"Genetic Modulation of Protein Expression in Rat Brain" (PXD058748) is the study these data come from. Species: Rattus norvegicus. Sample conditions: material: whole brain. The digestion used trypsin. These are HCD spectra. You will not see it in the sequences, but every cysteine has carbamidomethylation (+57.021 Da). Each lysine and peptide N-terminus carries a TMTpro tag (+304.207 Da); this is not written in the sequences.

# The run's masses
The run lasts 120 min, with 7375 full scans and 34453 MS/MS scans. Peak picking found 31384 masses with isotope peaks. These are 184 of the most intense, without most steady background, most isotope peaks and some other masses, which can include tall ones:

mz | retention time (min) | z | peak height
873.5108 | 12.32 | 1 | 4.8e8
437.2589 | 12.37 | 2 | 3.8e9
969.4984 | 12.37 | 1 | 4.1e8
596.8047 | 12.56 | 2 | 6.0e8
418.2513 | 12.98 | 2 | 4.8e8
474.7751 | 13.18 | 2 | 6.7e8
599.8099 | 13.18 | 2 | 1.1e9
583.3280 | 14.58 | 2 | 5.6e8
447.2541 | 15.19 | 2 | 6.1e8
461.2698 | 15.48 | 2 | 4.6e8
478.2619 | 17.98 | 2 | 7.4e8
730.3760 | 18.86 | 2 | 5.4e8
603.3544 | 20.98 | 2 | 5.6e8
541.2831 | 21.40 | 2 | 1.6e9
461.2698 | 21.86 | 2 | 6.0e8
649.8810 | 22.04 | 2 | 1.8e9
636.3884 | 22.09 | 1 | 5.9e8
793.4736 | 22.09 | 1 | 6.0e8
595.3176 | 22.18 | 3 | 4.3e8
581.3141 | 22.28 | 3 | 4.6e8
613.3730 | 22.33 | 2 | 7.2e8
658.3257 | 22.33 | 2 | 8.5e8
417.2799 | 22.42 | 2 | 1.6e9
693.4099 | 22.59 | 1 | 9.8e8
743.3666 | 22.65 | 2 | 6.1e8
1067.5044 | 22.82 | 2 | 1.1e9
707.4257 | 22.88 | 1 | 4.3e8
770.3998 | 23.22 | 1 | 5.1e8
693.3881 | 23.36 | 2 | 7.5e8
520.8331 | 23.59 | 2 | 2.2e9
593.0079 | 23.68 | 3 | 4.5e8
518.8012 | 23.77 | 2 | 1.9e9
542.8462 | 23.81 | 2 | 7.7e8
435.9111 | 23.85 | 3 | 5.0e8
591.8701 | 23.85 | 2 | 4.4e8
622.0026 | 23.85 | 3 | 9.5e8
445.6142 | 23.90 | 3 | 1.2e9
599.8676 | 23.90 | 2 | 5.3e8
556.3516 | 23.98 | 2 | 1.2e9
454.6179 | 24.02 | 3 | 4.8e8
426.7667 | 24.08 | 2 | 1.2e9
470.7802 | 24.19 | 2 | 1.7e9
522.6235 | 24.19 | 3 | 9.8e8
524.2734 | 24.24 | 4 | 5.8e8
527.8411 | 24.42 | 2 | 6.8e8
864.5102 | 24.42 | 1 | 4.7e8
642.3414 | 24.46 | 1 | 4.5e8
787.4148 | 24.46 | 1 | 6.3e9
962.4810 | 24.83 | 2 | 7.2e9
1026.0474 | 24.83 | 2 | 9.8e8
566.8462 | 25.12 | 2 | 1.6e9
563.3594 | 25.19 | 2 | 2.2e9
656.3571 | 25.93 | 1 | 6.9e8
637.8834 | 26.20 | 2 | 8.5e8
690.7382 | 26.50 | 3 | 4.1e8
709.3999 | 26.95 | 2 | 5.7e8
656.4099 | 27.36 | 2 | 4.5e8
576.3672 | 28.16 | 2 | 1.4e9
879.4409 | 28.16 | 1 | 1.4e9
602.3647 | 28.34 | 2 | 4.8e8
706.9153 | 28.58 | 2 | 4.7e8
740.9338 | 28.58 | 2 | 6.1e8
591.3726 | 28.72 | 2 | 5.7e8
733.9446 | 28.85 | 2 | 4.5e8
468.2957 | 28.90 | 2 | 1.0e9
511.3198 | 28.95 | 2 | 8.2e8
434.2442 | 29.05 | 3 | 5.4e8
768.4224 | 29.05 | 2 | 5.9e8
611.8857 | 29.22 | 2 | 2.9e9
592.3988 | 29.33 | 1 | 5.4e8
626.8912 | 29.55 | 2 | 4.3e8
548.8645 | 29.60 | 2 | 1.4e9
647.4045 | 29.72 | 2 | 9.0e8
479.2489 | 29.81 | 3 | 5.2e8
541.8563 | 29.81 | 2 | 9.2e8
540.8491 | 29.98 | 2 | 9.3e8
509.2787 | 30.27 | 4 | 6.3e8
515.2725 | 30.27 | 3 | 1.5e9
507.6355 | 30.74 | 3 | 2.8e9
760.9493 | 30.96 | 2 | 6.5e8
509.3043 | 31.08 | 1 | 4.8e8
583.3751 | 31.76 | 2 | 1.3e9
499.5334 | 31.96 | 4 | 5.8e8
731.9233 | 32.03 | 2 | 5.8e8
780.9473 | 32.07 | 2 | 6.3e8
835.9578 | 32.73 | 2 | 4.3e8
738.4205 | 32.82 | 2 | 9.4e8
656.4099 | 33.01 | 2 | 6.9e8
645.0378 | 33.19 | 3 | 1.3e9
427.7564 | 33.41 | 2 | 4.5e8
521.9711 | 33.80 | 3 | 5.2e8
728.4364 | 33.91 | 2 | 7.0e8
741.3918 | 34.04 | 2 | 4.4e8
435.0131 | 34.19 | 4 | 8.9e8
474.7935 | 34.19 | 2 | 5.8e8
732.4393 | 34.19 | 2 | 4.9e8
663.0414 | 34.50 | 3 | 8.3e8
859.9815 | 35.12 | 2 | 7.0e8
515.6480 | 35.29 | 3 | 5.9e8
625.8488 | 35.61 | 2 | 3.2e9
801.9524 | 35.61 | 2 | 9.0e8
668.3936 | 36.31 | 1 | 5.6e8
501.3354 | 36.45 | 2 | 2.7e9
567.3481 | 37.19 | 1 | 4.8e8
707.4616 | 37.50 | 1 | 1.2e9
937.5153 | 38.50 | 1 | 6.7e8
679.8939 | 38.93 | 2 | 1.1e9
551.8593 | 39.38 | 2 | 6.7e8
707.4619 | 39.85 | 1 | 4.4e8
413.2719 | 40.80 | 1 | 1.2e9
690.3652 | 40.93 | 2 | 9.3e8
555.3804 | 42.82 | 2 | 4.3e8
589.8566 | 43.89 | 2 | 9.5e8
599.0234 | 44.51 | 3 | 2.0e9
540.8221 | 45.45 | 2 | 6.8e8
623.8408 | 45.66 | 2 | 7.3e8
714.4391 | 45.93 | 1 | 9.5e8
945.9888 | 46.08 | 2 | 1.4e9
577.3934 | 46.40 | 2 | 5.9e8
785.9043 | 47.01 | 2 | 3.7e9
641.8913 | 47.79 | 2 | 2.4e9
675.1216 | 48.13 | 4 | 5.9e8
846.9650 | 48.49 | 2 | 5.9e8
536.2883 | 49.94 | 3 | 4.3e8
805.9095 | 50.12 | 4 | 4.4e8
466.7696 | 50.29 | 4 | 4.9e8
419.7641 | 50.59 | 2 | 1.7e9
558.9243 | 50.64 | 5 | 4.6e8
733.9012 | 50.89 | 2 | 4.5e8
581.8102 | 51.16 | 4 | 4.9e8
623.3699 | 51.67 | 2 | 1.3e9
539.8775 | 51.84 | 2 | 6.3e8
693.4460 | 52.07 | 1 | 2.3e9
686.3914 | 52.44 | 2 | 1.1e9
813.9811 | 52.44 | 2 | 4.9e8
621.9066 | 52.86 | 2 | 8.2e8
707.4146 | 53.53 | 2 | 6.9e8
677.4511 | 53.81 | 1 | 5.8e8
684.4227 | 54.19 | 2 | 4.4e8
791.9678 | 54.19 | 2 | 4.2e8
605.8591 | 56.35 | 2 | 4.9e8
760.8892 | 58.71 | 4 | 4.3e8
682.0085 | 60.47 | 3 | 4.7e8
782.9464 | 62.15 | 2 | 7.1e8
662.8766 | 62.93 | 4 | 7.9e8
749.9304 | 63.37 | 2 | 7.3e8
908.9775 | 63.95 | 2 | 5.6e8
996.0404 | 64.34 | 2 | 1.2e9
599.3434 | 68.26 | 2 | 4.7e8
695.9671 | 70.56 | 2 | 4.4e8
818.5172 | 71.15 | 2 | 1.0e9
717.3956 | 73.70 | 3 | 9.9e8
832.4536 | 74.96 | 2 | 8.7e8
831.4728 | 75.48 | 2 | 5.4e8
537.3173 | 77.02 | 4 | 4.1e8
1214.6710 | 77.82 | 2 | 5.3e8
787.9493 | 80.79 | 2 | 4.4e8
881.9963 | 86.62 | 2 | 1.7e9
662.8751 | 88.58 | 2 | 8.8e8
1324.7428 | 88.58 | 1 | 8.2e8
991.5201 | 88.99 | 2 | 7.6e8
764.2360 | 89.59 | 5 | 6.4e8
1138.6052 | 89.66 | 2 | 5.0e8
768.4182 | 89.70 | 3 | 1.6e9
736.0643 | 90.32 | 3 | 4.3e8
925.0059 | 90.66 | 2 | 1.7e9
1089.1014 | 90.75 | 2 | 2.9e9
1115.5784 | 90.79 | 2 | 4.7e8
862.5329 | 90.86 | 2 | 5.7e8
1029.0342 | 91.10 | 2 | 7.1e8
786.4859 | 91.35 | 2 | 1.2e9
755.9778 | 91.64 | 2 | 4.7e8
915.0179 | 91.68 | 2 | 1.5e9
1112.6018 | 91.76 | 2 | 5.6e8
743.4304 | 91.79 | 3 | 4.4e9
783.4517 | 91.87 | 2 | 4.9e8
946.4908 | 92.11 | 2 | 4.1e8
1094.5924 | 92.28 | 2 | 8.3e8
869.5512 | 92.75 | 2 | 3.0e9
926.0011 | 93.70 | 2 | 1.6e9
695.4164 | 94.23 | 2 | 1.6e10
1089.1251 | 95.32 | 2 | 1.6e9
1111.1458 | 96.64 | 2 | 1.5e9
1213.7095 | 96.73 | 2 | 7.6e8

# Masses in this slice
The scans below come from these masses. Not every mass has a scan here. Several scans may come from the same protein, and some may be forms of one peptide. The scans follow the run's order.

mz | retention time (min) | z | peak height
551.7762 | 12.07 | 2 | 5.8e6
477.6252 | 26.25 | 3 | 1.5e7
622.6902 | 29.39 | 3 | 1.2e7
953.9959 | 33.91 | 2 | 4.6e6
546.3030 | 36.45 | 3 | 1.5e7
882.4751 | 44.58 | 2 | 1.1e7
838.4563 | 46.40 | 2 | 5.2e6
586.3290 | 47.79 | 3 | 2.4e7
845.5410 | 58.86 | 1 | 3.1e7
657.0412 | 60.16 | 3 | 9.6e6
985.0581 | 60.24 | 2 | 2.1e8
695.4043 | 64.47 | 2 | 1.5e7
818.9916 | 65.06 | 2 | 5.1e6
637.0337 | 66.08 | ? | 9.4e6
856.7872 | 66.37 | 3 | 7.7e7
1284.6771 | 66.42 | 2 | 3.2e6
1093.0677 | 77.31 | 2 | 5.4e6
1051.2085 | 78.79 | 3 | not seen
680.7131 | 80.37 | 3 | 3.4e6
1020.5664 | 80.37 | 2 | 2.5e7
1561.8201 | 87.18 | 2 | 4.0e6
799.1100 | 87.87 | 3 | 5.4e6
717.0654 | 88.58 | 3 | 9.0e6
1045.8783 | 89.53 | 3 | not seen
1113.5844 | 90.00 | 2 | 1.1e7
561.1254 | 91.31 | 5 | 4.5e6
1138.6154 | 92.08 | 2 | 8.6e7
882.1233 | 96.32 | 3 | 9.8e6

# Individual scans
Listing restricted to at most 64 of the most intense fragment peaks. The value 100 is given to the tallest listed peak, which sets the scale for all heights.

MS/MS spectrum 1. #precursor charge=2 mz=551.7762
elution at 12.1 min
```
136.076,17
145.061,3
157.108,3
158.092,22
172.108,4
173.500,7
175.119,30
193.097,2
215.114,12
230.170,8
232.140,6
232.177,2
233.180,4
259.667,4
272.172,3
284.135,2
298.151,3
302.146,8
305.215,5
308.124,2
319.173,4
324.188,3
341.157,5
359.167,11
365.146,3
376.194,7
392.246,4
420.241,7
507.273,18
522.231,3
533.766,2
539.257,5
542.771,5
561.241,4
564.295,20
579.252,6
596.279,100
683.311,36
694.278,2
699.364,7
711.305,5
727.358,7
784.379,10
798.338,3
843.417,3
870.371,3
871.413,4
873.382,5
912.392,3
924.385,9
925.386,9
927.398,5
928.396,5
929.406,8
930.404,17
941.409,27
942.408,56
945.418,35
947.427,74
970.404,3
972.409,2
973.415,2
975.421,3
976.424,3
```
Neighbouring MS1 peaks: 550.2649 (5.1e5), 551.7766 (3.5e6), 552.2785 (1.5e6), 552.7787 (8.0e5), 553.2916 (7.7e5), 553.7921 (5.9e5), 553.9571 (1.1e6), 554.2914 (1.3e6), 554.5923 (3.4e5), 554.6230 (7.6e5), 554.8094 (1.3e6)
Marked peaks:
y1 +R	175.119
y2 +G	232.140
y3 +S	319.173
y4 +G	376.194
y5 +Y	539.257
y7 +GS	683.311
b1 +D	420.241
b3 +GS	564.295
b4 +Y	727.358
b5 +G	784.379
b6 +S	871.413
y1-H2O	157.108
y1-NH3	158.092
y2-NH3	215.114
y3-NH3	302.146
y4-NH3	359.167
y5-NH3	522.231
a1	392.246
a4	699.364
a6	843.417
parent-H2O²⁺	542.771
int(GSY)	308.124
int(GSYG)	365.146
immonium Y	136.076
whole tag	305.215
Candidate sequences:
1) DGSYGSGR 0.75
2) DSGYGSGR 0.20
Two adjacent residues could be the other way round.
Protein: Serine and arginine rich splicing factor 4 (Srsf4, G3V798), if the peptide is right

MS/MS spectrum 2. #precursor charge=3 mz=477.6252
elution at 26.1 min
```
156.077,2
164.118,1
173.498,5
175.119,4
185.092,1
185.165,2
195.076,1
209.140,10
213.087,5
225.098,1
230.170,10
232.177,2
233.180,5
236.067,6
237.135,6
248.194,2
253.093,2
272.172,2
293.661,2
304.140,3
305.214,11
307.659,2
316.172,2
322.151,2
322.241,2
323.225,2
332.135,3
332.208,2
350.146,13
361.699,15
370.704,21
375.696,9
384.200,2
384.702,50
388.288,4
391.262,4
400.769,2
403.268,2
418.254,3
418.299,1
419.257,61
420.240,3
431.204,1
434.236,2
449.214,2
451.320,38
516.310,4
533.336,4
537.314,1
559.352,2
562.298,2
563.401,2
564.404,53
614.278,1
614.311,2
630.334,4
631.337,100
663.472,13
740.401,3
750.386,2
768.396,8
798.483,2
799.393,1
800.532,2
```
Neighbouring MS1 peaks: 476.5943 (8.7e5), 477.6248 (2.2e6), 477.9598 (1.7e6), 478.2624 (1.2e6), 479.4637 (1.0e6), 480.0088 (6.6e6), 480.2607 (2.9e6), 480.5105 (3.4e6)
Marked peaks:
y1 +K	451.320
y2 +L	564.404
y3 +V	663.472
y4 +H	800.532
y4²⁺	400.769
b1 +N	419.257
b2 +P	516.310
b3 +D	631.337
b4 +H	768.396
b4²⁺	384.702
b5²⁺ +V	434.236
b3-NH3	614.311
b4-H2O	750.386
b4-H2O²⁺	375.696
a1	391.262
a4	740.401
int(PD-CO)	185.092
int(HV-CO)	209.140
int(PD)	213.087
int(DH-CO)	225.098
int(HV)	237.135
int(DH)	253.093
int(PDH)	350.146
int(PDHV)	449.214
int(PDHVL)	562.298
whole tag	305.214
Candidate sequences:
1) NPDHVLK 0.99
Protein: Microtubule-actin cross-linking factor 1 (Macf1, D3ZHV2)

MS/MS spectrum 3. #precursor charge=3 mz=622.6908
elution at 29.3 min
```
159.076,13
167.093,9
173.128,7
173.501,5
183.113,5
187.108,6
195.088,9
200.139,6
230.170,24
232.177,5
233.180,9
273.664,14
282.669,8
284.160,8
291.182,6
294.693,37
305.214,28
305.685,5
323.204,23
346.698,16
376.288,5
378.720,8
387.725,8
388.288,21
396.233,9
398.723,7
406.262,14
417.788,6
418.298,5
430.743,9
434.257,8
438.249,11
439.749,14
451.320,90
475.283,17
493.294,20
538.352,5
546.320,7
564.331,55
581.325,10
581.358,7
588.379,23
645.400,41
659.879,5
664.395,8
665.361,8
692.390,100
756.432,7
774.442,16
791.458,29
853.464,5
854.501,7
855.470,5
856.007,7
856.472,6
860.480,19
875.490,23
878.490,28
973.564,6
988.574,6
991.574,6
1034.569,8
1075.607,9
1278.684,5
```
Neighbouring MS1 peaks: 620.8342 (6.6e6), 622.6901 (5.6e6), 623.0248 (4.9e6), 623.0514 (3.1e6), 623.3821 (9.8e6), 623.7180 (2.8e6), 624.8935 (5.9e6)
Marked peaks:
y1 +K	451.320
y2 +H	588.379
y2²⁺	294.693
y3 +G	645.400
y3²⁺	323.204
y4 +E	774.442
y4²⁺	387.725
y5 +T	875.490
y5²⁺	438.249
y6 +L	988.574
y7 +S	1075.607
b1 +T	406.262
b2 +S	493.294
b3 +A	564.331
b4 +Q	692.390
b5 +V	791.458
b6 +S	878.490
b7 +L	991.574
b10 +TEG	1278.684
y4-H2O	756.432
y4-H2O²⁺	378.720
b2-H2O	475.283
b3-H2O	546.320
b6-H2O	860.480
b7-H2O	973.564
a4	664.395
int(SA)	159.076
int(GH-CO)	167.093
int(VS)	187.108
int(GH)	195.088
whole tag	305.214
Candidate sequences:
1) TSAQVSLTEGHK 0.99
Protein: von Willebrand factor A domain-containing protein 5A (Vwa5a, Q75WE7)

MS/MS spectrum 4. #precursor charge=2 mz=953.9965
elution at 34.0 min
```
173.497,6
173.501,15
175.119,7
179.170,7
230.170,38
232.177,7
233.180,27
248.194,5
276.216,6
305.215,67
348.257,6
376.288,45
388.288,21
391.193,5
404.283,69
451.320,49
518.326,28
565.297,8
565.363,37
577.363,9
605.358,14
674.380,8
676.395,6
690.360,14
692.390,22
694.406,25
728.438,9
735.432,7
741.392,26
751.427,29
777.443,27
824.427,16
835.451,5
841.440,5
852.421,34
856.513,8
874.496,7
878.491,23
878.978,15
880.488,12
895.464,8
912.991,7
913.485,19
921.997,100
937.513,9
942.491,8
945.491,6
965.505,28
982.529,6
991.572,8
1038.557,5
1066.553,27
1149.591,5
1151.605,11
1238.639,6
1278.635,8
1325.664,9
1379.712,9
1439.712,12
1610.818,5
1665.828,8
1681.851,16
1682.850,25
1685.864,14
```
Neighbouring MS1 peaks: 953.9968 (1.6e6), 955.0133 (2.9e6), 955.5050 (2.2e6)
Marked peaks:
y1 +K	451.320
y2 +N	565.363
y3 +E	694.406
y4 +M(+15.99)	841.440
y5 +T	942.491
b1 +V	404.283
b2 +N	518.326
b3 +S	605.358
b4 +S	692.390
b5 +C	852.421
b6 +L	965.505
b7 +T	1066.553
y3-H2O	676.395
y4-CH4SO	777.443
y5-CH4SO	878.491
y6-CH4SO	991.572
y7-CH4SO	1151.605
y8-CH4SO	1238.639
y9-CH4SO	1325.664
y10-CH4SO	1439.712
b4-H2O	674.380
b8-CH4SO	1149.591
b9-CH4SO	1278.635
a1	376.288
a3	577.363
a5	824.427
a6	937.513
a7	1038.557
parent-CH4SO²⁺	921.997
parent-NH3²⁺	945.491
whole tag	305.215
Candidate sequences:
1) VNSSCLTM(+15.99)ENK 0.99
Protein: Microtubule-actin cross-linking factor 1 (Macf1, D3ZHV2)

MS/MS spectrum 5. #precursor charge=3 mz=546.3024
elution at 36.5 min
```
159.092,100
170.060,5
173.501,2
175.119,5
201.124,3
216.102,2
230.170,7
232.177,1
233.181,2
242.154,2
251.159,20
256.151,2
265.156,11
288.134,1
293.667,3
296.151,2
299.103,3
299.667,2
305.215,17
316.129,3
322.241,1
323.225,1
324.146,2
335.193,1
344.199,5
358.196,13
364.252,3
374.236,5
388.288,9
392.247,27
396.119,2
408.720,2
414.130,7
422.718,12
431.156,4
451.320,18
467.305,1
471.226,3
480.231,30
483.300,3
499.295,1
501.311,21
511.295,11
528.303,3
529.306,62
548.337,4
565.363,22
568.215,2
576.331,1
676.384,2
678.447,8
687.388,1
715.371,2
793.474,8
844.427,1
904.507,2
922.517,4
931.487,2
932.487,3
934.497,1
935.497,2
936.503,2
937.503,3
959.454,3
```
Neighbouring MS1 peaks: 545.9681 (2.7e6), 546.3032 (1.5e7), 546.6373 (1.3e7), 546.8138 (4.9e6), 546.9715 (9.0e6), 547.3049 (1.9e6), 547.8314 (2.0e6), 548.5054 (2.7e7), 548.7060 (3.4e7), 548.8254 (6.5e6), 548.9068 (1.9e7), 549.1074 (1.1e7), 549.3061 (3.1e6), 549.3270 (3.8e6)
Marked peaks:
y1 +K	451.320
y2 +N	565.363
y3 +L	678.447
y4 +D	793.474
y5 +E	922.517
b1 +S	392.247
b2 +H	529.306
b2²⁺	265.156
b3²⁺ +W	358.196
b4 +E	844.427
b4²⁺	422.718
b5 +D	959.454
b5²⁺	480.231
y2-NH3	548.337
y5-H2O	904.507
b2-H2O	511.295
b2-H2O²⁺	256.151
b5-H2O²⁺	471.226
a1	364.252
a2	501.311
a3	687.388
int(WE-CO)	288.134
int(HW-CO)	296.151
int(WE)	316.129
int(HW)	324.146
int(WED)	431.156
int(HWED)	568.215
immonium W	159.092
whole tag	305.215
Candidate sequences:
1) SHWEDLNK 0.99
Protein: Microtubule-actin cross-linking factor 1 (Macf1, D3ZHV2)

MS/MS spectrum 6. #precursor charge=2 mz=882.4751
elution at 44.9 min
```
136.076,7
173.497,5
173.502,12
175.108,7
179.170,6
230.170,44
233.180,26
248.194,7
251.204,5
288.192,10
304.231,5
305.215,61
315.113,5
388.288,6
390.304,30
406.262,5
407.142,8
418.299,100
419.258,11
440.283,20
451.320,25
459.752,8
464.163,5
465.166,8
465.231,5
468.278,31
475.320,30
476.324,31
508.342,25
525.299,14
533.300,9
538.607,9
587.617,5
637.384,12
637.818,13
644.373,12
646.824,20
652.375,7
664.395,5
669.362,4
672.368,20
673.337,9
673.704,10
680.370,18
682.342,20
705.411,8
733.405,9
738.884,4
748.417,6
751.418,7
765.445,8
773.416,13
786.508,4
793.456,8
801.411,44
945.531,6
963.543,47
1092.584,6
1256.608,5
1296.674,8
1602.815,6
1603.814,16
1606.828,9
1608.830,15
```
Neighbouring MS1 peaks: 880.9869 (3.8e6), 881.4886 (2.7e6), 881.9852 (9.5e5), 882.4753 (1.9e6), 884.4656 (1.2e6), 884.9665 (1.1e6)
Marked peaks:
y1 +K	451.320
y2 +G	508.342
y3 +E	637.384
y4 +Q	765.445
y6 +PT	963.543
y7 +E	1092.584
y9 +GF	1296.674
b1 +Y	468.278
b2 +G	525.299
b3 +F	672.368
b4 +E	801.411
b8	1256.608
y4-NH3	748.417
y6-H2O	945.531
a1	440.283
a3	644.373
a4	773.416
immonium Y	136.076
whole tag	305.215
Candidate sequences:
1) YGFEPTQEGK 0.99
Protein: Large ribosomal subunit protein mL41 (Mrpl41, Q5BJX1)

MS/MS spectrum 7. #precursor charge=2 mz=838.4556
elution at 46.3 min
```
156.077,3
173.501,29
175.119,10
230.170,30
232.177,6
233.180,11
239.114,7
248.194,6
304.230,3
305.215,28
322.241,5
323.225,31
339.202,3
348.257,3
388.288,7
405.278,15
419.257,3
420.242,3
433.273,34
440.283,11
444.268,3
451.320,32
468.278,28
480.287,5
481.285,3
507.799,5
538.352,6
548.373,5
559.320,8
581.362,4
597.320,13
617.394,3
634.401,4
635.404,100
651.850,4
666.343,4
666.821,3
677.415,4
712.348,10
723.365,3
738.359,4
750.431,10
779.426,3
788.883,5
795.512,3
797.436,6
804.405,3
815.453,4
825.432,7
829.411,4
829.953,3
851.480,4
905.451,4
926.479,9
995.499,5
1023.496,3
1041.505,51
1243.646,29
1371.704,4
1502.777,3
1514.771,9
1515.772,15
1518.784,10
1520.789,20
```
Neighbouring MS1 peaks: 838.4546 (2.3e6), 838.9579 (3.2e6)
Marked peaks:
y1 +R	175.119
y5	559.320
y7 +NM	804.405
y8 +T	905.451
y11 +PLQ	1243.646
b1 +Q	433.273
a1	405.278
parent-NH3²⁺	829.953
whole tag	305.215
Candidate sequences:
1) QPLQTNMPSISR 0.50
Protein: Adenomatous polyposis coli protein (Apc, P70478), if the peptide is right

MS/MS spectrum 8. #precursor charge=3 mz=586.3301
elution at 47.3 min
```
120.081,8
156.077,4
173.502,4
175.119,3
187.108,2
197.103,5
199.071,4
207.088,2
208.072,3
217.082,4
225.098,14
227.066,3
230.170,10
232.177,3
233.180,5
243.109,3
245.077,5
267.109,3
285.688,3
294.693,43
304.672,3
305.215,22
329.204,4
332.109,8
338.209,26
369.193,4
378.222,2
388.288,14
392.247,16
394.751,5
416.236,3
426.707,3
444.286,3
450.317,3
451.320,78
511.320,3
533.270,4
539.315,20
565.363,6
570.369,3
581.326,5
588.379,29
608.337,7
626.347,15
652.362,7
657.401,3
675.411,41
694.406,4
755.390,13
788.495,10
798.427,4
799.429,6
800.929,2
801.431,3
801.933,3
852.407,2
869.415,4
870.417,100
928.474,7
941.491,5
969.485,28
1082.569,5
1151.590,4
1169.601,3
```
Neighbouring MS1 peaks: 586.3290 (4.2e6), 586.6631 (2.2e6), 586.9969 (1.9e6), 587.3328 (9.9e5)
Marked peaks:
y1 +K	451.320
y2 +H	588.379
y2²⁺	294.693
y3 +S	675.411
y3²⁺	338.209
y4 +I	788.495
y4²⁺	394.751
y5²⁺ +V	444.286
b1 +S	392.247
b2 +F	539.315
b3 +S	626.347
b4 +E	755.390
b5 +D	870.417
b6 +V	969.485
b7 +I	1082.569
b8 +S	1169.601
y2-H2O	570.369
y3-H2O	657.401
y3-H2O²⁺	329.204
b3-H2O	608.337
b5-H2O	852.407
b8-H2O	1151.590
a2	511.320
a6	941.491
int(SH-CO)	197.103
int(SE-H2O)	199.071
int(SH-H2O)	207.088
int(SE)	217.082
int(SH)	225.098
int(ED-H2O)	227.066
int(ED)	245.077
int(SED)	332.109
immonium F	120.081
whole tag	305.215
Candidate sequences:
1) SFSEDVISHK 0.99
Protein: Microtubule-actin cross-linking factor 1 (Macf1, D3ZHV2)
Apparently also in the isolation window: FEAFEHENK/3 at m/z 586.98, with y2 565.363, b2 581.326, b3 652.362, y3 694.406, b4 799.429, b5 928.474

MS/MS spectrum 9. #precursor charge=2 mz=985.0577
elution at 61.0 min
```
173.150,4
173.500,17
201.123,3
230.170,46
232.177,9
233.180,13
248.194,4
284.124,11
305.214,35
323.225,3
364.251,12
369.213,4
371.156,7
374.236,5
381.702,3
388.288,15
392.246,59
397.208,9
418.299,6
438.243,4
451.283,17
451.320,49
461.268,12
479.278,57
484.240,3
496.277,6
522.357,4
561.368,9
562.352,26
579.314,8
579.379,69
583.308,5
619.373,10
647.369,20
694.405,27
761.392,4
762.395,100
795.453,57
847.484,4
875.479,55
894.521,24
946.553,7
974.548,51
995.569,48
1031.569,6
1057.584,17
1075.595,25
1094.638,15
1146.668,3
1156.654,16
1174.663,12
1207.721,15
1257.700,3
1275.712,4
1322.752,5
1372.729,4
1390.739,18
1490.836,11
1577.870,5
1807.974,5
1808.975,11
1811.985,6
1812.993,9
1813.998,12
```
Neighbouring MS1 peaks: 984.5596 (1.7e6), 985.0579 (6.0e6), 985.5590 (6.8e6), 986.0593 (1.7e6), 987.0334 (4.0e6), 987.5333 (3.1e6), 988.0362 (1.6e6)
Marked peaks:
y1 +K	451.320
y2 +Q	579.379
y3 +D	694.405
y4 +T	795.453
y5 +V	894.521
y6 +T	995.569
y7 +V	1094.638
y8 +L	1207.721
y9 +D	1322.752
y11 +PA	1490.836
y12 +S	1577.870
b1 +S	392.246
b2 +S	479.278
b4 +PA	647.369
b5 +D	762.395
b6 +L	875.479
b7 +V	974.548
b8 +T	1075.595
b9 +V	1174.663
b10 +T	1275.712
b11 +D	1390.739
y2-H2O	561.368
y2-NH3	562.352
b2-H2O	461.268
b8-H2O	1057.584
b9-H2O	1156.654
b10-H2O	1257.700
b11-H2O	1372.729
a1	364.251
a2	451.283
a4	619.373
a6	847.484
a7	946.553
a9	1146.668
int(VT)	201.123
int(PAD)	284.124
int(SPAD)	371.156
int(PADL)	397.208
int(PADLV)	496.277
whole tag	305.214
Candidate sequences:
1) SSPADLVTVTDQK 0.99
Protein: Inositol monophosphatase 1 (Impa1, P97697)

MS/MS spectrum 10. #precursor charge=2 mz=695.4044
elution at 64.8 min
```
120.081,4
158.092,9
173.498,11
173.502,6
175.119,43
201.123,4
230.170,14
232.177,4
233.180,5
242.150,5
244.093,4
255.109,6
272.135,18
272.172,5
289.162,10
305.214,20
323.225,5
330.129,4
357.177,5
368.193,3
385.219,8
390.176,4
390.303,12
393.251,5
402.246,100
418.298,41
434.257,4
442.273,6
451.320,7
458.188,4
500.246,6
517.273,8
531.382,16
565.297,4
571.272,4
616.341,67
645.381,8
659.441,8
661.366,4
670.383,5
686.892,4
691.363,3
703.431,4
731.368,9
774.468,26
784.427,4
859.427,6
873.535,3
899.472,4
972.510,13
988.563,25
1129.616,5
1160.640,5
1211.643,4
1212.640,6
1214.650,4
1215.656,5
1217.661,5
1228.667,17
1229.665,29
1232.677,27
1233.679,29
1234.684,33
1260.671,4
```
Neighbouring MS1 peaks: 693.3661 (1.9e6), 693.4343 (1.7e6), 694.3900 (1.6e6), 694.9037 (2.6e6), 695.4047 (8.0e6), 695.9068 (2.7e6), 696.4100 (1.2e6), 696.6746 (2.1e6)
Marked peaks:
y1 +R	175.119
y2 +N	289.162
y3 +I	402.246
y4 +D	517.273
y5 +V	616.341
y6 +D	731.368
y7 +Q	859.427
y8 +L	972.510
b1 +L	418.298
b2 +L	531.382
b3 +Q	659.441
b4 +D	774.468
b5 +V	873.535
b6 +D	988.563
y1-NH3	158.092
y2-NH3	272.135
y3-NH3	385.219
y4-NH3	500.246
a1	390.303
parent-NH3²⁺	686.892
int(LQ)	242.150
int(QD)	244.093
int(DVD)	330.129
int(LQD)	357.177
int(QDVD)	458.188
whole tag	305.214
Candidate sequences:
1) LLQDVDINR 0.99
Protein: Neurobeachin (Nbea, A0A8I6AB61)

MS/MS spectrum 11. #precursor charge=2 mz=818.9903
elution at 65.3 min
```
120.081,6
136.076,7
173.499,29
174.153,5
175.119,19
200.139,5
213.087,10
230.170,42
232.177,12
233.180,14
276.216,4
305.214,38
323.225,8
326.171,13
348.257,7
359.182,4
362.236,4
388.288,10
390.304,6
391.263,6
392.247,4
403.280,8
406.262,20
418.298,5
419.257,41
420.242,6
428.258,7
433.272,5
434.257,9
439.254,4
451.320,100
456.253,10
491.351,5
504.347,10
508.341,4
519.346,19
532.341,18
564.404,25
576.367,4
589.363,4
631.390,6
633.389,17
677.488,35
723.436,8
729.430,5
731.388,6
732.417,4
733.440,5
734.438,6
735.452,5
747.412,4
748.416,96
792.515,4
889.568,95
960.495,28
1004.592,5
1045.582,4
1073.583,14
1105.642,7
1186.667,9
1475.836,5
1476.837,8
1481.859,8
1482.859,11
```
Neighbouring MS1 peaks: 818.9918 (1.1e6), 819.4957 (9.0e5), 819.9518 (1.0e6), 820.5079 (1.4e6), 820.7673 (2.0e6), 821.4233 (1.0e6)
Marked peaks:
y1 +K	451.320
y2 +I	564.404
y3 +L	677.488
y4 +D	792.515
y5 +P	889.568
y6 +D	1004.592
y7 +T	1105.642
b1 +N	419.257
b2 +L	532.341
b3 +T	633.389
b4 +D	748.416
b6 +PD	960.495
b7 +L	1073.583
b8 +I	1186.667
b4-NH3	731.388
a1	391.263
a2	504.347
a7	1045.582
int(DP)	213.087
int(PDL)	326.171
int(PDLI)	439.254
whole tag	305.214
Candidate sequences:
1) NLTDPDLIK 0.99
Protein: LYR motif-containing protein 1 (Lyrm1, B2RYU8)

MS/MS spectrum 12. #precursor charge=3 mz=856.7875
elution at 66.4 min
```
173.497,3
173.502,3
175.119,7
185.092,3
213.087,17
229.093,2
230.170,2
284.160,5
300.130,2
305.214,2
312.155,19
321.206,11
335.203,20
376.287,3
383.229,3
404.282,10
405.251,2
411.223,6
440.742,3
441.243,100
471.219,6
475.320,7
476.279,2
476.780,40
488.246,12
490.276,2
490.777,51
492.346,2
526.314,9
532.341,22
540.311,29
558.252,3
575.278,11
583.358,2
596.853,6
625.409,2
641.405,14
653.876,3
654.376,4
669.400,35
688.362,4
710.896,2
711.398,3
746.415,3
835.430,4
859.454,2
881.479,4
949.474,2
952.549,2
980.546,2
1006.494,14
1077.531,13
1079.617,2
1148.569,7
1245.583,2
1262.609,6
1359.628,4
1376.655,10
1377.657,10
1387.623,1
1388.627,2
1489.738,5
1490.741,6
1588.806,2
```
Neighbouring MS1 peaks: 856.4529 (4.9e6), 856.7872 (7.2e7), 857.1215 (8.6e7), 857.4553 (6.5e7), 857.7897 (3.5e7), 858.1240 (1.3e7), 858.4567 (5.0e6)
Marked peaks:
y1 +R	175.119
y4 +PSE	488.246
y5 +S	575.278
y6 +I	688.362
y7 +F	835.430
y8 +N	949.474
y9 +G	1006.494
y10 +A	1077.531
y11 +A	1148.569
y12 +N	1262.609
y13 +N	1376.655
y14 +I	1489.738
y15 +V	1588.806
b1 +V	404.282
b2 +A	475.320
b3 +G	532.341
b4 +H	669.400
b4²⁺	335.203
b6 +PD	881.479
b6²⁺	441.243
b7 +V	980.546
b7²⁺	490.777
b8 +V	1079.617
b8²⁺	540.311
b9²⁺ +I	596.853
b10²⁺ +N	653.876
b11²⁺ +N	710.896
b12²⁺ +A	746.415
y4-NH3	471.219
y5-NH3	558.252
y12-NH3	1245.583
y13-NH3	1359.628
a1	376.287
a4	641.405
a7	952.549
int(SP)	185.092
int(PD)	213.087
int(NN)	229.093
int(NNA)	300.130
int(PDV)	312.155
int(PDVV)	411.223
whole tag	305.214
b10²⁺ M+1	654.376
y13 M+1	1377.657
y14 M+1	1490.741
Candidate sequences:
1) VAGHPDVVINNAAGNFISPSER 0.99
Protein: 2,4-dienoyl-CoA reductase [(3E)-enoyl-CoA-producing], mitochondrial (Decr1, Q64591)

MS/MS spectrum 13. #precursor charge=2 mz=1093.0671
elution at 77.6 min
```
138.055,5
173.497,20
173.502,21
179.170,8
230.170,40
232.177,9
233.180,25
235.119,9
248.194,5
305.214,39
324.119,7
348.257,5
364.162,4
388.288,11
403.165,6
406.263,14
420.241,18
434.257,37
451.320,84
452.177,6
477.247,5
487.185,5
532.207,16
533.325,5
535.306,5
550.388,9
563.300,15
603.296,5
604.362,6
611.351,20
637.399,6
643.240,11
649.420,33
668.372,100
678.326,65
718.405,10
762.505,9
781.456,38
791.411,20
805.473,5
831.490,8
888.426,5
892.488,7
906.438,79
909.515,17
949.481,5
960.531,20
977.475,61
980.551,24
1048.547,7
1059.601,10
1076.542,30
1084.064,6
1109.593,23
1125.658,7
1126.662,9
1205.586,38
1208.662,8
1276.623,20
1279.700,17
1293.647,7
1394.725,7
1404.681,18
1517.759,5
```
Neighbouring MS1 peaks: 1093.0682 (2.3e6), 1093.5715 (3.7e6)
Marked peaks:
y1 +K	451.320
y2 +C	611.351
y3 +G	668.372
y4 +I	781.456
y5 +Q	909.515
y6 +A	980.551
y7 +E	1109.593
y8 +V	1208.662
y9 +A	1279.700
y10 +D	1394.725
b1 +E	434.257
b2 +E	563.300
b3 +D	678.326
b4 +L	791.411
b5 +D	906.438
b6 +A	977.475
b7 +V	1076.542
b8 +E	1205.586
b9 +A	1276.623
b10 +Q	1404.681
b11 +I	1517.759
y5-NH3	892.488
b5-H2O	888.426
a1	406.263
a2	535.306
a6	949.481
a7	1048.547
parent-H2O²⁺	1084.064
whole tag	305.214
Candidate sequences:
1) EEDLDAVEAQIGCK 0.99
Protein: F-box only protein 3 (Fbxo3, D4ABP9)

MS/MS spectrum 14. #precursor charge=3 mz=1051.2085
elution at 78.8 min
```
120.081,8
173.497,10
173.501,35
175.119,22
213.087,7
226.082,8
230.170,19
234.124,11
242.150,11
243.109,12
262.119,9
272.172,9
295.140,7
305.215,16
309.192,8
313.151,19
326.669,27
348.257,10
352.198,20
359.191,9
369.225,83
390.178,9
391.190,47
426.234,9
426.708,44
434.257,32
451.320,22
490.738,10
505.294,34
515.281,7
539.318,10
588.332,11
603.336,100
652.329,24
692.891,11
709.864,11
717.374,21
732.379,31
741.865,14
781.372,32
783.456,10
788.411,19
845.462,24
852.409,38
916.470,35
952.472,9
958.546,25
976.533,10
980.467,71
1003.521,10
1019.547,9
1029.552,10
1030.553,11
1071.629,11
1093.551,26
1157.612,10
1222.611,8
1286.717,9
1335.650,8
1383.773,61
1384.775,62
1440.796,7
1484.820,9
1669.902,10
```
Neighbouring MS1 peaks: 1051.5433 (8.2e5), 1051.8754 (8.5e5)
Marked peaks:
y1 +R	175.119
y2 +P	272.172
y3 +P	369.225
y5 +PH	603.336
y6 +E	732.379
y7 +I	845.462
y8 +L	958.546
y9 +L	1071.629
y11 +SQ	1286.717
y12 +P	1383.773
y13 +T	1484.820
y15 +GQ	1669.902
b1 +E	434.257
b2 +A	505.294
b3 +M(+15.99)	652.329
b4 +E	781.372
b5 +A	852.409
b6 +Q	980.467
b7 +I	1093.551
b9 +QN	1335.650
y3-NH3	352.198
b3-CH4SO	588.332
b4-CH4SO	717.374
b5-CH4SO	788.411
b6-CH4SO	916.470
b7-CH4SO	1029.552
b8-CH4SO	1157.612
a6	952.472
int(NF-CO)	234.124
int(QI)	242.150
int(QN)	243.109
int(NF)	262.119
int(PSQ-H2O)	295.140
int(PSQ)	313.151
int(QNF)	390.178
int(PSQL)	426.234
int(PSQLL)	539.318
immonium F	120.081
whole tag	305.215
b7-CH4SO M+1	1030.553
y12 M+1	1384.775
Candidate sequences:
1) EAM(+15.99)EAQIQNFGQTPSQLLIEPHPPR 0.99
Protein: Neurobeachin (Nbea, A0A8I6AB61)

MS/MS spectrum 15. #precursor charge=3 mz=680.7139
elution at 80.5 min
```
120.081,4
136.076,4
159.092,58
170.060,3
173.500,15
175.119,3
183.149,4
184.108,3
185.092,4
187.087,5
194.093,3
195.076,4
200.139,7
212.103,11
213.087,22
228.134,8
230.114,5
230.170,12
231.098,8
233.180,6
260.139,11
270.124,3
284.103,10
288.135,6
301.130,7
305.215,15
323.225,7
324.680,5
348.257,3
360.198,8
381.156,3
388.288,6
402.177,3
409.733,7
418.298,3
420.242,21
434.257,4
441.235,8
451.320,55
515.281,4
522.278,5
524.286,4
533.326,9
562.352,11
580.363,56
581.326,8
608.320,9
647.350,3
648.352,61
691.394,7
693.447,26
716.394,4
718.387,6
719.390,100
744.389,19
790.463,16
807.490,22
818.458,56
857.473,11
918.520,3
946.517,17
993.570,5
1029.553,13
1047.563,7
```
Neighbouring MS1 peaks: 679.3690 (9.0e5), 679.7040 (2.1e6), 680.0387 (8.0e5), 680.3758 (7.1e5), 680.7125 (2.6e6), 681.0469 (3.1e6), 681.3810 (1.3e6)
Marked peaks:
y1 +K	451.320
y2 +E	580.363
y3 +L	693.447
y4 +N	807.490
y5 +W	993.570
b1 +D	420.242
b2 +I	533.326
b3 +D	648.352
b4 +A	719.390
b5 +V	818.458
b6 +Q	946.517
b7 +T	1047.563
y2-H2O	562.352
y4-NH3	790.463
b7-H2O	1029.553
a4	691.394
a6	918.520
int(VQ-CO)	200.139
int(QT-H2O)	212.103
int(VQ)	228.134
int(QT)	230.114
int(TW-CO)	260.139
int(TW-H2O)	270.124
int(TW)	288.135
int(WN)	301.130
int(TWN)	402.177
immonium W	159.092
whole tag	305.215
Candidate sequences:
1) DIDAVQTWNLEK 0.99
Protein: Microtubule-actin cross-linking factor 1 (Macf1, D3ZHV2)

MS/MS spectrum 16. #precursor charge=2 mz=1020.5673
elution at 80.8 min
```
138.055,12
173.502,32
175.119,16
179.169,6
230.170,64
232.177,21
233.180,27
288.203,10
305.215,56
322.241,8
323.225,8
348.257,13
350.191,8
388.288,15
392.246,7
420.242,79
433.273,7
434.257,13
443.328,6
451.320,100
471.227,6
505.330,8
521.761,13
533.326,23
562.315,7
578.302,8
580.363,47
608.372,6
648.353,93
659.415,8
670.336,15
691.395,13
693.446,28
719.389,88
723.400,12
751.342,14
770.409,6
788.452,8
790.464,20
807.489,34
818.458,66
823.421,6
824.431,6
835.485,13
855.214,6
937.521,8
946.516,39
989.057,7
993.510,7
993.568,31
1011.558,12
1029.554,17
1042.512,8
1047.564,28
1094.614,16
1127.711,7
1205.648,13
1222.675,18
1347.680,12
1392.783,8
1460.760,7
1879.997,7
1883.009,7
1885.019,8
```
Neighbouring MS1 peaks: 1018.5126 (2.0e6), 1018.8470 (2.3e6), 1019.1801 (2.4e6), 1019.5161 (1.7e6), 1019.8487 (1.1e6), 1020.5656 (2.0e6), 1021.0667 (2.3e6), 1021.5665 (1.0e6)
Same neutral mass as scan 15, in a different charge state and at about the same time. Shared peaks include that scan's b5, b6, b7, y1, y2, y3, y4 and y5.
Marked peaks:
y1 +K	451.320
y2 +E	580.363
y3 +L	693.446
y4 +N	807.489
y5 +W	993.568
y6 +T	1094.614
y7 +Q	1222.675
y9 +AV	1392.783
b1 +D	420.242
b2 +I	533.326
b3 +D	648.353
b4 +A	719.389
b5 +V	818.458
b6 +Q	946.516
b7 +T	1047.564
b9 +WN	1347.680
b10 +L	1460.760
y4-NH3	790.464
y7-NH3	1205.648
b7-H2O	1029.554
a1	392.246
a2	505.330
a4	691.395
parent-H2O²⁺	1011.558
whole tag	305.215
Candidate sequences:
1) DIDAVQTWNLEK 0.99
Protein: Microtubule-actin cross-linking factor 1 (Macf1, D3ZHV2)

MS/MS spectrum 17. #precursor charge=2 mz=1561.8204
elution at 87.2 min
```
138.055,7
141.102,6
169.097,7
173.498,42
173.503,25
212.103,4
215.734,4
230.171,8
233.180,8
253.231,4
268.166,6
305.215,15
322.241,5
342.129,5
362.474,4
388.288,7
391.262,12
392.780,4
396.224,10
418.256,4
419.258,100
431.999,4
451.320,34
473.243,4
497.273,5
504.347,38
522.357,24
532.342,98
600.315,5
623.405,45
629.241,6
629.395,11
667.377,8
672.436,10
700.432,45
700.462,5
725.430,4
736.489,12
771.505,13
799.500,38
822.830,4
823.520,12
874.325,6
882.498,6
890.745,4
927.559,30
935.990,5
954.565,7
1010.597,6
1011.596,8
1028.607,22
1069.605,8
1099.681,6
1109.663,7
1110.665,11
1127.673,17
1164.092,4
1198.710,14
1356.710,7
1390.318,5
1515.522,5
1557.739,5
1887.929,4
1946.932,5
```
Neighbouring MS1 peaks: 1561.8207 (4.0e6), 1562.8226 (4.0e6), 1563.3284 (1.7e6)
Marked peaks:
y1 +K	451.320
y2 +A	522.357
y3 +T	623.405
y4 +I	736.489
y5 +S	823.520
y6 +M	954.565
b1 +N	419.258
b2 +L	532.342
b3 +P	629.395
b4 +A	700.432
b5 +V	799.500
b6 +Q	927.559
b7 +T	1028.607
b8 +V	1127.673
b9 +A	1198.710
b7-H2O	1010.597
b8-H2O	1109.663
a1	391.262
a2	504.347
a4	672.436
a5	771.505
a8	1099.681
int(PA-CO)	141.102
int(PA)	169.097
int(PAV)	268.166
int(PED)	342.129
int(PAVQ)	396.224
int(PAVQT)	497.273
int(PEDSAE)	629.241
whole tag	305.215
Candidate sequences:
1) NLPAVQTVAPMPEDSAENMSITAK 0.99
Protein: Neurobeachin (Nbea, A0A8I6AB61)

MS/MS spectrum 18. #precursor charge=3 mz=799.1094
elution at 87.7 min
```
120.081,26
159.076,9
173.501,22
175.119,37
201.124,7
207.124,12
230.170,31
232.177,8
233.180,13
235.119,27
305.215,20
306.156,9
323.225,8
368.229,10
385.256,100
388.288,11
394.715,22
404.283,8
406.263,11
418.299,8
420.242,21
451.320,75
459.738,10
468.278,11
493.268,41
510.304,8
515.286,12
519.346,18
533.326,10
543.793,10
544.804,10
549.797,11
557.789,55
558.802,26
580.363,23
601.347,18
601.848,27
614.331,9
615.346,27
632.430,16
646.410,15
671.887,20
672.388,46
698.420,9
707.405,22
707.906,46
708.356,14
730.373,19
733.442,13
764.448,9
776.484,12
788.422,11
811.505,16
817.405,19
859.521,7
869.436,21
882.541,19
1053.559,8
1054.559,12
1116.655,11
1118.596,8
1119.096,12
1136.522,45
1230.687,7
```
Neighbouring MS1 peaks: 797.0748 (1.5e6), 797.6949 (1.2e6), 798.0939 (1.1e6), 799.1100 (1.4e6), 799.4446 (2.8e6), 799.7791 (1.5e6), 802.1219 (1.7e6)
Marked peaks:
y1 +K	451.320
y2 +E	580.363
y4 +CE	869.436
y6 +AL	1053.559
b1 +D	420.242
b4 +RPD	788.422
b4²⁺	394.715
b6²⁺ +LQ	515.286
b7²⁺ +S	558.802
b8²⁺ +I	615.346
b9²⁺ +I	671.887
b10²⁺ +A	707.405
b7-H2O²⁺	549.797
whole tag	305.215
Candidate sequences:
1) DRPDLQSIIALCEEK 0.99
Protein: Kinase non-catalytic C-lobe domain-containing protein 1 (Kndc1, D4A8Q2)

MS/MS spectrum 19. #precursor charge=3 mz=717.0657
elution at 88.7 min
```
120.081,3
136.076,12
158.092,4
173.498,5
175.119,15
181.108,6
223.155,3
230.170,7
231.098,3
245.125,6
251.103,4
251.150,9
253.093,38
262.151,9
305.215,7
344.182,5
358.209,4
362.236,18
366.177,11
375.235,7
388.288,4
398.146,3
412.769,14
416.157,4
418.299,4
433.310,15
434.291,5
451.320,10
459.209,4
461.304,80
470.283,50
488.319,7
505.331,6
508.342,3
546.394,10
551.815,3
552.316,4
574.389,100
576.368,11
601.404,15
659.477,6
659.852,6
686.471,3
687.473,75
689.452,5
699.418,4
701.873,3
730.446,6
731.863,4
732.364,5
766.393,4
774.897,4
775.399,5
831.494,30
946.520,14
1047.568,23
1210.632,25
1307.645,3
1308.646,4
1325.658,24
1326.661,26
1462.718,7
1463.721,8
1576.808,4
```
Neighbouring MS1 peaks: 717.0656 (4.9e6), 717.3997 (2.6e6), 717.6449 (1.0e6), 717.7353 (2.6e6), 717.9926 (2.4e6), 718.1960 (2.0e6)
Marked peaks:
y1 +R	175.119
y2 +S	262.151
y3 +L	375.235
y4 +L	488.319
y5 +L	601.404
y6 +E	730.446
y7 +T	831.494
y8 +D	946.520
y9 +T	1047.568
y10 +Y	1210.632
y11 +D	1325.658
y12 +H	1462.718
y12²⁺	731.863
b1 +G	362.236
b2 +V	461.304
b3 +I	574.389
b4 +L	687.473
b5²⁺ +H	412.769
b6²⁺ +D	470.283
b7²⁺ +Y	551.815
b9²⁺ +TD	659.852
b11²⁺ +TE	774.897
y1-NH3	158.092
y2-NH3	245.125
y3-NH3	358.209
y11-H2O	1307.645
a2	433.310
a3	546.394
a4	659.477
int(LH-CO)	223.155
int(TE)	231.098
int(LH)	251.150
int(HD)	253.093
int(TEL)	344.182
int(LHD)	366.177
int(HDY)	416.157
int(DTEL)	459.209
immonium Y	136.076
whole tag	305.215
b7²⁺ M+1	552.316
y12²⁺ M+1	732.364
b11²⁺ M+1	775.399
y11-H2O M+1	1308.646
y11 M+1	1326.661
y12 M+1	1463.721
Candidate sequences:
1) GVILHDYTDTELLLSR 0.99
Protein: F-actin monooxygenase (Mical3, A0A8I6A4K7)

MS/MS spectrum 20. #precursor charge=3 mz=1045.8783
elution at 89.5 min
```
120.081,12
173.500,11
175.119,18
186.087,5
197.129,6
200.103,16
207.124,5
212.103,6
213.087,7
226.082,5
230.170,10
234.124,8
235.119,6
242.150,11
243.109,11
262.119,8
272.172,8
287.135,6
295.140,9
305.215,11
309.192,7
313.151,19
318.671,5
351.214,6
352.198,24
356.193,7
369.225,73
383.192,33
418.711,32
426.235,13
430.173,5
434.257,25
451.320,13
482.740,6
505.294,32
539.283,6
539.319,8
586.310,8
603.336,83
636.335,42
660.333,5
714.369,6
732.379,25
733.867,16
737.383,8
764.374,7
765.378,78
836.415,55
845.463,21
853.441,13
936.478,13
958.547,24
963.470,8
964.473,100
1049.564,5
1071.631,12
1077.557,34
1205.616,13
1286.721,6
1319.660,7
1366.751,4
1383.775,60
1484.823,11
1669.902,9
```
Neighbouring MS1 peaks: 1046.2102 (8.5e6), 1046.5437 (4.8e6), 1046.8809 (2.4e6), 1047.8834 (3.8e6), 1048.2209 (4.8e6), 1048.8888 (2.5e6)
Against scan 14, this peptide measures about 15.99 Da lighter. Recurring here: that scan's y6, y7, y8, y9, y11, y12, y13 and y15. Moved by the same mass: that scan's b3 to 636.335, b4 to 765.378, b5 to 836.415, b6 to 964.473, b7 to 1077.557.
Marked peaks:
y1 +R	175.119
y2 +P	272.172
y3 +P	369.225
y5 +PH	603.336
y6 +E	732.379
y7 +I	845.463
y8 +L	958.547
y9 +L	1071.631
y11 +SQ	1286.721
y12 +P	1383.775
y13 +T	1484.823
y15 +GQ	1669.902
b1 +E	434.257
b2 +A	505.294
b3 +M	636.335
b4 +E	765.378
b5 +A	836.415
b6 +Q	964.473
b7 +I	1077.557
b8 +Q	1205.616
b9 +N	1319.660
y3-H2O	351.214
y3-NH3	352.198
y5-NH3	586.310
y6-H2O	714.369
y12-NH3	1366.751
a4	737.383
a6	936.478
a7	1049.564
int(GQ)	186.087
int(AQ)	200.103
int(PH-CO)	207.124
int(NF-CO)	234.124
int(PH)	235.119
int(QI)	242.150
int(QN)	243.109
int(NF)	262.119
int(GQT)	287.135
int(PSQ-H2O)	295.140
int(PSQ)	313.151
int(IQN)	356.193
int(PSQL)	426.235
int(PSQLL)	539.319
immonium F	120.081
whole tag	305.215
Candidate sequences:
1) EAMEAQIQNFGQTPSQLLIEPHPPR 0.99
Protein: Neurobeachin (Nbea, A0A8I6AB61)

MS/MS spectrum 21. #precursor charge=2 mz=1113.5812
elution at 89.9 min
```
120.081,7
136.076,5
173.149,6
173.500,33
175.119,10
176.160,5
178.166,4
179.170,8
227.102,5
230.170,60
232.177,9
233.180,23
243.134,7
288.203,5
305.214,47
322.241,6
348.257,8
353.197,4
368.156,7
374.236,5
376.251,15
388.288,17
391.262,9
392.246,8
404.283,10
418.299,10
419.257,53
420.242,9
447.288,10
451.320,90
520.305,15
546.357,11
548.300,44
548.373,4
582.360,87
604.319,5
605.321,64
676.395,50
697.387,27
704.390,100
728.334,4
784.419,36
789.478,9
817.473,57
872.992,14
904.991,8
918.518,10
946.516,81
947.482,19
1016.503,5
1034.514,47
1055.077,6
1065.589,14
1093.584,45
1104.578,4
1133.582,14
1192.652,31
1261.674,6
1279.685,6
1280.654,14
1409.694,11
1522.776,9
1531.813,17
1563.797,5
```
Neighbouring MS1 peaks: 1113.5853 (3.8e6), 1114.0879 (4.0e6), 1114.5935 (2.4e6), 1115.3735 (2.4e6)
Marked peaks:
y1 +K	451.320
y2 +M	582.360
y3 +D	697.387
y4 +S	784.419
y5 +Y	947.482
y6 +S	1034.514
y7 +V	1133.582
y8 +F	1280.654
y9 +E	1409.694
y10 +I	1522.776
b1 +N	419.257
b2 +E	548.300
b3 +G	605.321
b4 +V	704.390
b5 +I	817.473
b6 +E	946.516
b7 +F	1093.584
b8 +V	1192.652
b9 +S	1279.685
y6-H2O	1016.503
b9-H2O	1261.674
a1	391.262
a2	520.305
a4	676.395
a5	789.478
a6	918.518
a7	1065.589
parent-H2O²⁺	1104.578
int(IE)	243.134
immonium F	120.081
immonium Y	136.076
whole tag	305.214
Candidate sequences:
1) NEGVIEFVSYSDMK 0.99
Protein: Serine and arginine rich splicing factor 4 (Srsf4, G3V798)

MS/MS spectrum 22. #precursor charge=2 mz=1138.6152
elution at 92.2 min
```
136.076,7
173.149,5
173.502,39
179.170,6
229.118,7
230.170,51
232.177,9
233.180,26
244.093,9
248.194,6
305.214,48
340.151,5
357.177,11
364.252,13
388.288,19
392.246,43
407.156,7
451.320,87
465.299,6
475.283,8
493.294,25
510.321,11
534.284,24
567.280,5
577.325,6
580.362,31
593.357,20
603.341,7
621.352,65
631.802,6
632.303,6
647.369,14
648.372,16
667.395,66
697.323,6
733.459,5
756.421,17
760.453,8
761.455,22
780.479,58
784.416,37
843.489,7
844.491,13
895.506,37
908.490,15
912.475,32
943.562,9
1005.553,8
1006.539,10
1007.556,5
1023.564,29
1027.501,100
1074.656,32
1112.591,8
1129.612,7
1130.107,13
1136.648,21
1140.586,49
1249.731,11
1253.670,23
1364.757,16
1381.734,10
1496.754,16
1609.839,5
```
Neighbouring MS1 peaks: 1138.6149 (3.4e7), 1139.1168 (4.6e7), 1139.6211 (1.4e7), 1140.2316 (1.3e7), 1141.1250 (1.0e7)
Marked peaks:
y1 +K	451.320
y2 +E	580.362
y3 +S	667.395
y4 +L	780.479
y5 +D	895.506
y6 +Q	1023.564
y7 +L	1136.648
y8 +L	1249.731
y9 +D	1364.757
b1 +S	392.246
b2 +T	493.294
b3 +Q	621.352
b4 +Y	784.416
b5 +Q	912.475
b6 +D	1027.501
b7 +L	1140.586
b8 +L	1253.670
b9 +Q	1381.734
b10 +D	1496.754
b11 +L	1609.839
y6-H2O	1005.553
y6-NH3	1006.539
b2-H2O	475.283
b3-H2O	603.341
a1	364.252
a2	465.299
a3	593.357
a4	756.421
a7	1112.591
parent-H2O²⁺	1129.612
parent-NH3²⁺	1130.107
int(DL)	229.118
int(QD)	244.093
int(QDL)	357.177
int(YQD)	407.156
immonium Y	136.076
whole tag	305.214
Candidate sequences:
1) STQYQDLLQDLSEK 0.99
Protein: Microtubule-actin cross-linking factor 1 (Macf1, D3ZHV2)

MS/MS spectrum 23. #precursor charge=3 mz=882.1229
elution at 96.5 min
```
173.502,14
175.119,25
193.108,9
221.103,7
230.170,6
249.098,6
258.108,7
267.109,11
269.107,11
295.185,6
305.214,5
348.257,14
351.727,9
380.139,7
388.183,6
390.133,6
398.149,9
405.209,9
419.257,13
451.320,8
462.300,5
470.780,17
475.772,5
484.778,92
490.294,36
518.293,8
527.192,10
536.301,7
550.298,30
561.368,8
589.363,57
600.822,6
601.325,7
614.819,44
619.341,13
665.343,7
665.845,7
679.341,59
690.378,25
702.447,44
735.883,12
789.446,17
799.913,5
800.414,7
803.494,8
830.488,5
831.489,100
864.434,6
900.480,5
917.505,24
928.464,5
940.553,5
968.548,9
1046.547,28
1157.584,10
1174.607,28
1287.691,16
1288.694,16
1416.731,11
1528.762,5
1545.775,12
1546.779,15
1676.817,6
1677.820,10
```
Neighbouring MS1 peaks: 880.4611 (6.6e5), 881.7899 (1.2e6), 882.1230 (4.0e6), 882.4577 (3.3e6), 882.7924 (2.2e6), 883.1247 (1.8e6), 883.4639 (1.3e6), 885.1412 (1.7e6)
Marked peaks:
y1 +R	175.119
y3 +TE	405.209
y4 +L	518.293
y5 +T	619.341
y6 +A	690.378
y7 +V	789.446
y8 +Q	917.505
y9 +E	1046.547
y10 +Q	1174.607
y11 +L	1287.691
y12 +E	1416.731
y13 +E	1545.775
y14 +M	1676.817
b1 +N	419.257
b2 +A	490.294
b3 +V	589.363
b4 +L	702.447
b5 +E	831.489
b6 +H	968.548
b6²⁺	484.778
b7²⁺ +M	550.298
b8²⁺ +E	614.819
b9²⁺ +E	679.341
b10²⁺ +L	735.883
b11²⁺ +Q	799.913
b12²⁺ +E	864.434
b13²⁺ +Q	928.464
y3-NH3	388.183
y5-H2O	601.325
y8-NH3	900.480
y10-NH3	1157.584
y13-NH3	1528.762
b6-H2O²⁺	475.772
a2	462.300
a3	561.368
a5	803.494
a6	940.553
int(EH-H2O)	249.098
int(QE)	258.108
int(EH)	267.109
int(HM)	269.107
int(EHM-H2O)	380.139
int(MEE)	390.133
int(EHM)	398.149
int(EHME)	527.192
whole tag	305.214
b11²⁺ M+1	800.414
y11 M+1	1288.694
y13 M+1	1546.779
y14 M+1	1677.820
Candidate sequences:
1) NAVLEHMEELQEQVATLTER 0.99
Protein: Formin-like 1 (Fmnl1, A0A8I5ZYX6)

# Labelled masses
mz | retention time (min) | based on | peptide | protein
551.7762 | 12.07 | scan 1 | DGSYGSGR (uncertain) | Srsf4, if the peptide is right
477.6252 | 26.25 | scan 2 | NPDHVLK | Macf1
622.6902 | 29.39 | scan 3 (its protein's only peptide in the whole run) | TSAQVSLTEGHK | Vwa5a (rests on one peptide)
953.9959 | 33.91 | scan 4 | VNSSCLTM(+15.99)ENK | Macf1
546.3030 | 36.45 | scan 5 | SHWEDLNK | Macf1
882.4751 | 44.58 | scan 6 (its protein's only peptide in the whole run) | YGFEPTQEGK | Mrpl41 (rests on one peptide)
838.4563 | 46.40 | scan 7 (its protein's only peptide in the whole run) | QPLQTNMPSISR (uncertain) | Apc, if the peptide is right (rests on one peptide)
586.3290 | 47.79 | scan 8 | SFSEDVISHK | Macf1
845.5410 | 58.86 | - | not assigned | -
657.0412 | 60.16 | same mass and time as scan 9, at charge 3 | SSPADLVTVTDQK | Impa1
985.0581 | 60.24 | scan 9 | SSPADLVTVTDQK | Impa1
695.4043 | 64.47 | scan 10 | LLQDVDINR | Nbea
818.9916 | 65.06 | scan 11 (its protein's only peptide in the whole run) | NLTDPDLIK | Lyrm1 (rests on one peptide)
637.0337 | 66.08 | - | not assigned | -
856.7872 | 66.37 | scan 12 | VAGHPDVVINNAAGNFISPSER | Decr1
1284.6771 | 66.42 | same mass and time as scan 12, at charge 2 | VAGHPDVVINNAAGNFISPSER | Decr1
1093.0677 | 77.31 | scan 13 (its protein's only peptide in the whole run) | EEDLDAVEAQIGCK | Fbxo3 (rests on one peptide)
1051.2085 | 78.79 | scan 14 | EAM(+15.99)EAQIQNFGQTPSQLLIEPHPPR | Nbea
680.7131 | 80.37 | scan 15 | DIDAVQTWNLEK | Macf1
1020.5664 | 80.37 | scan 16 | DIDAVQTWNLEK | Macf1
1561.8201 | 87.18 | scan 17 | NLPAVQTVAPMPEDSAENMSITAK | Nbea
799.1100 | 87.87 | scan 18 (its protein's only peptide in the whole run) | DRPDLQSIIALCEEK | Kndc1 (rests on one peptide)
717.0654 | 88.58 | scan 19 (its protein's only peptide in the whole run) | GVILHDYTDTELLLSR | Mical3 (rests on one peptide)
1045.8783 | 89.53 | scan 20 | EAMEAQIQNFGQTPSQLLIEPHPPR | Nbea
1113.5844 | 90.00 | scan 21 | NEGVIEFVSYSDMK | Srsf4
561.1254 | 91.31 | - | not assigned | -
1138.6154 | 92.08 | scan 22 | STQYQDLLQDLSEK | Macf1
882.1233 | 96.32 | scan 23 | NAVLEHMEELQEQVATLTER | Fmnl1

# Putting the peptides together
- Scans 2, 4, 5, 8, 15, 16 and 22: 6 peptides of Microtubule-actin cross-linking factor 1 (Macf1, D3ZHV2). These scans cover residues 862-868, 966-977, 1860-1869, 2623-2636, 2820-2827 and 3045-3055 of its 5430 residues.
- Scans 10, 14, 17 and 20: 3 peptides of Neurobeachin (Nbea, A0A8I6AB61). These scans cover residues 1529-1537, 1856-1879 and 2531-2555 of its 2938 residues.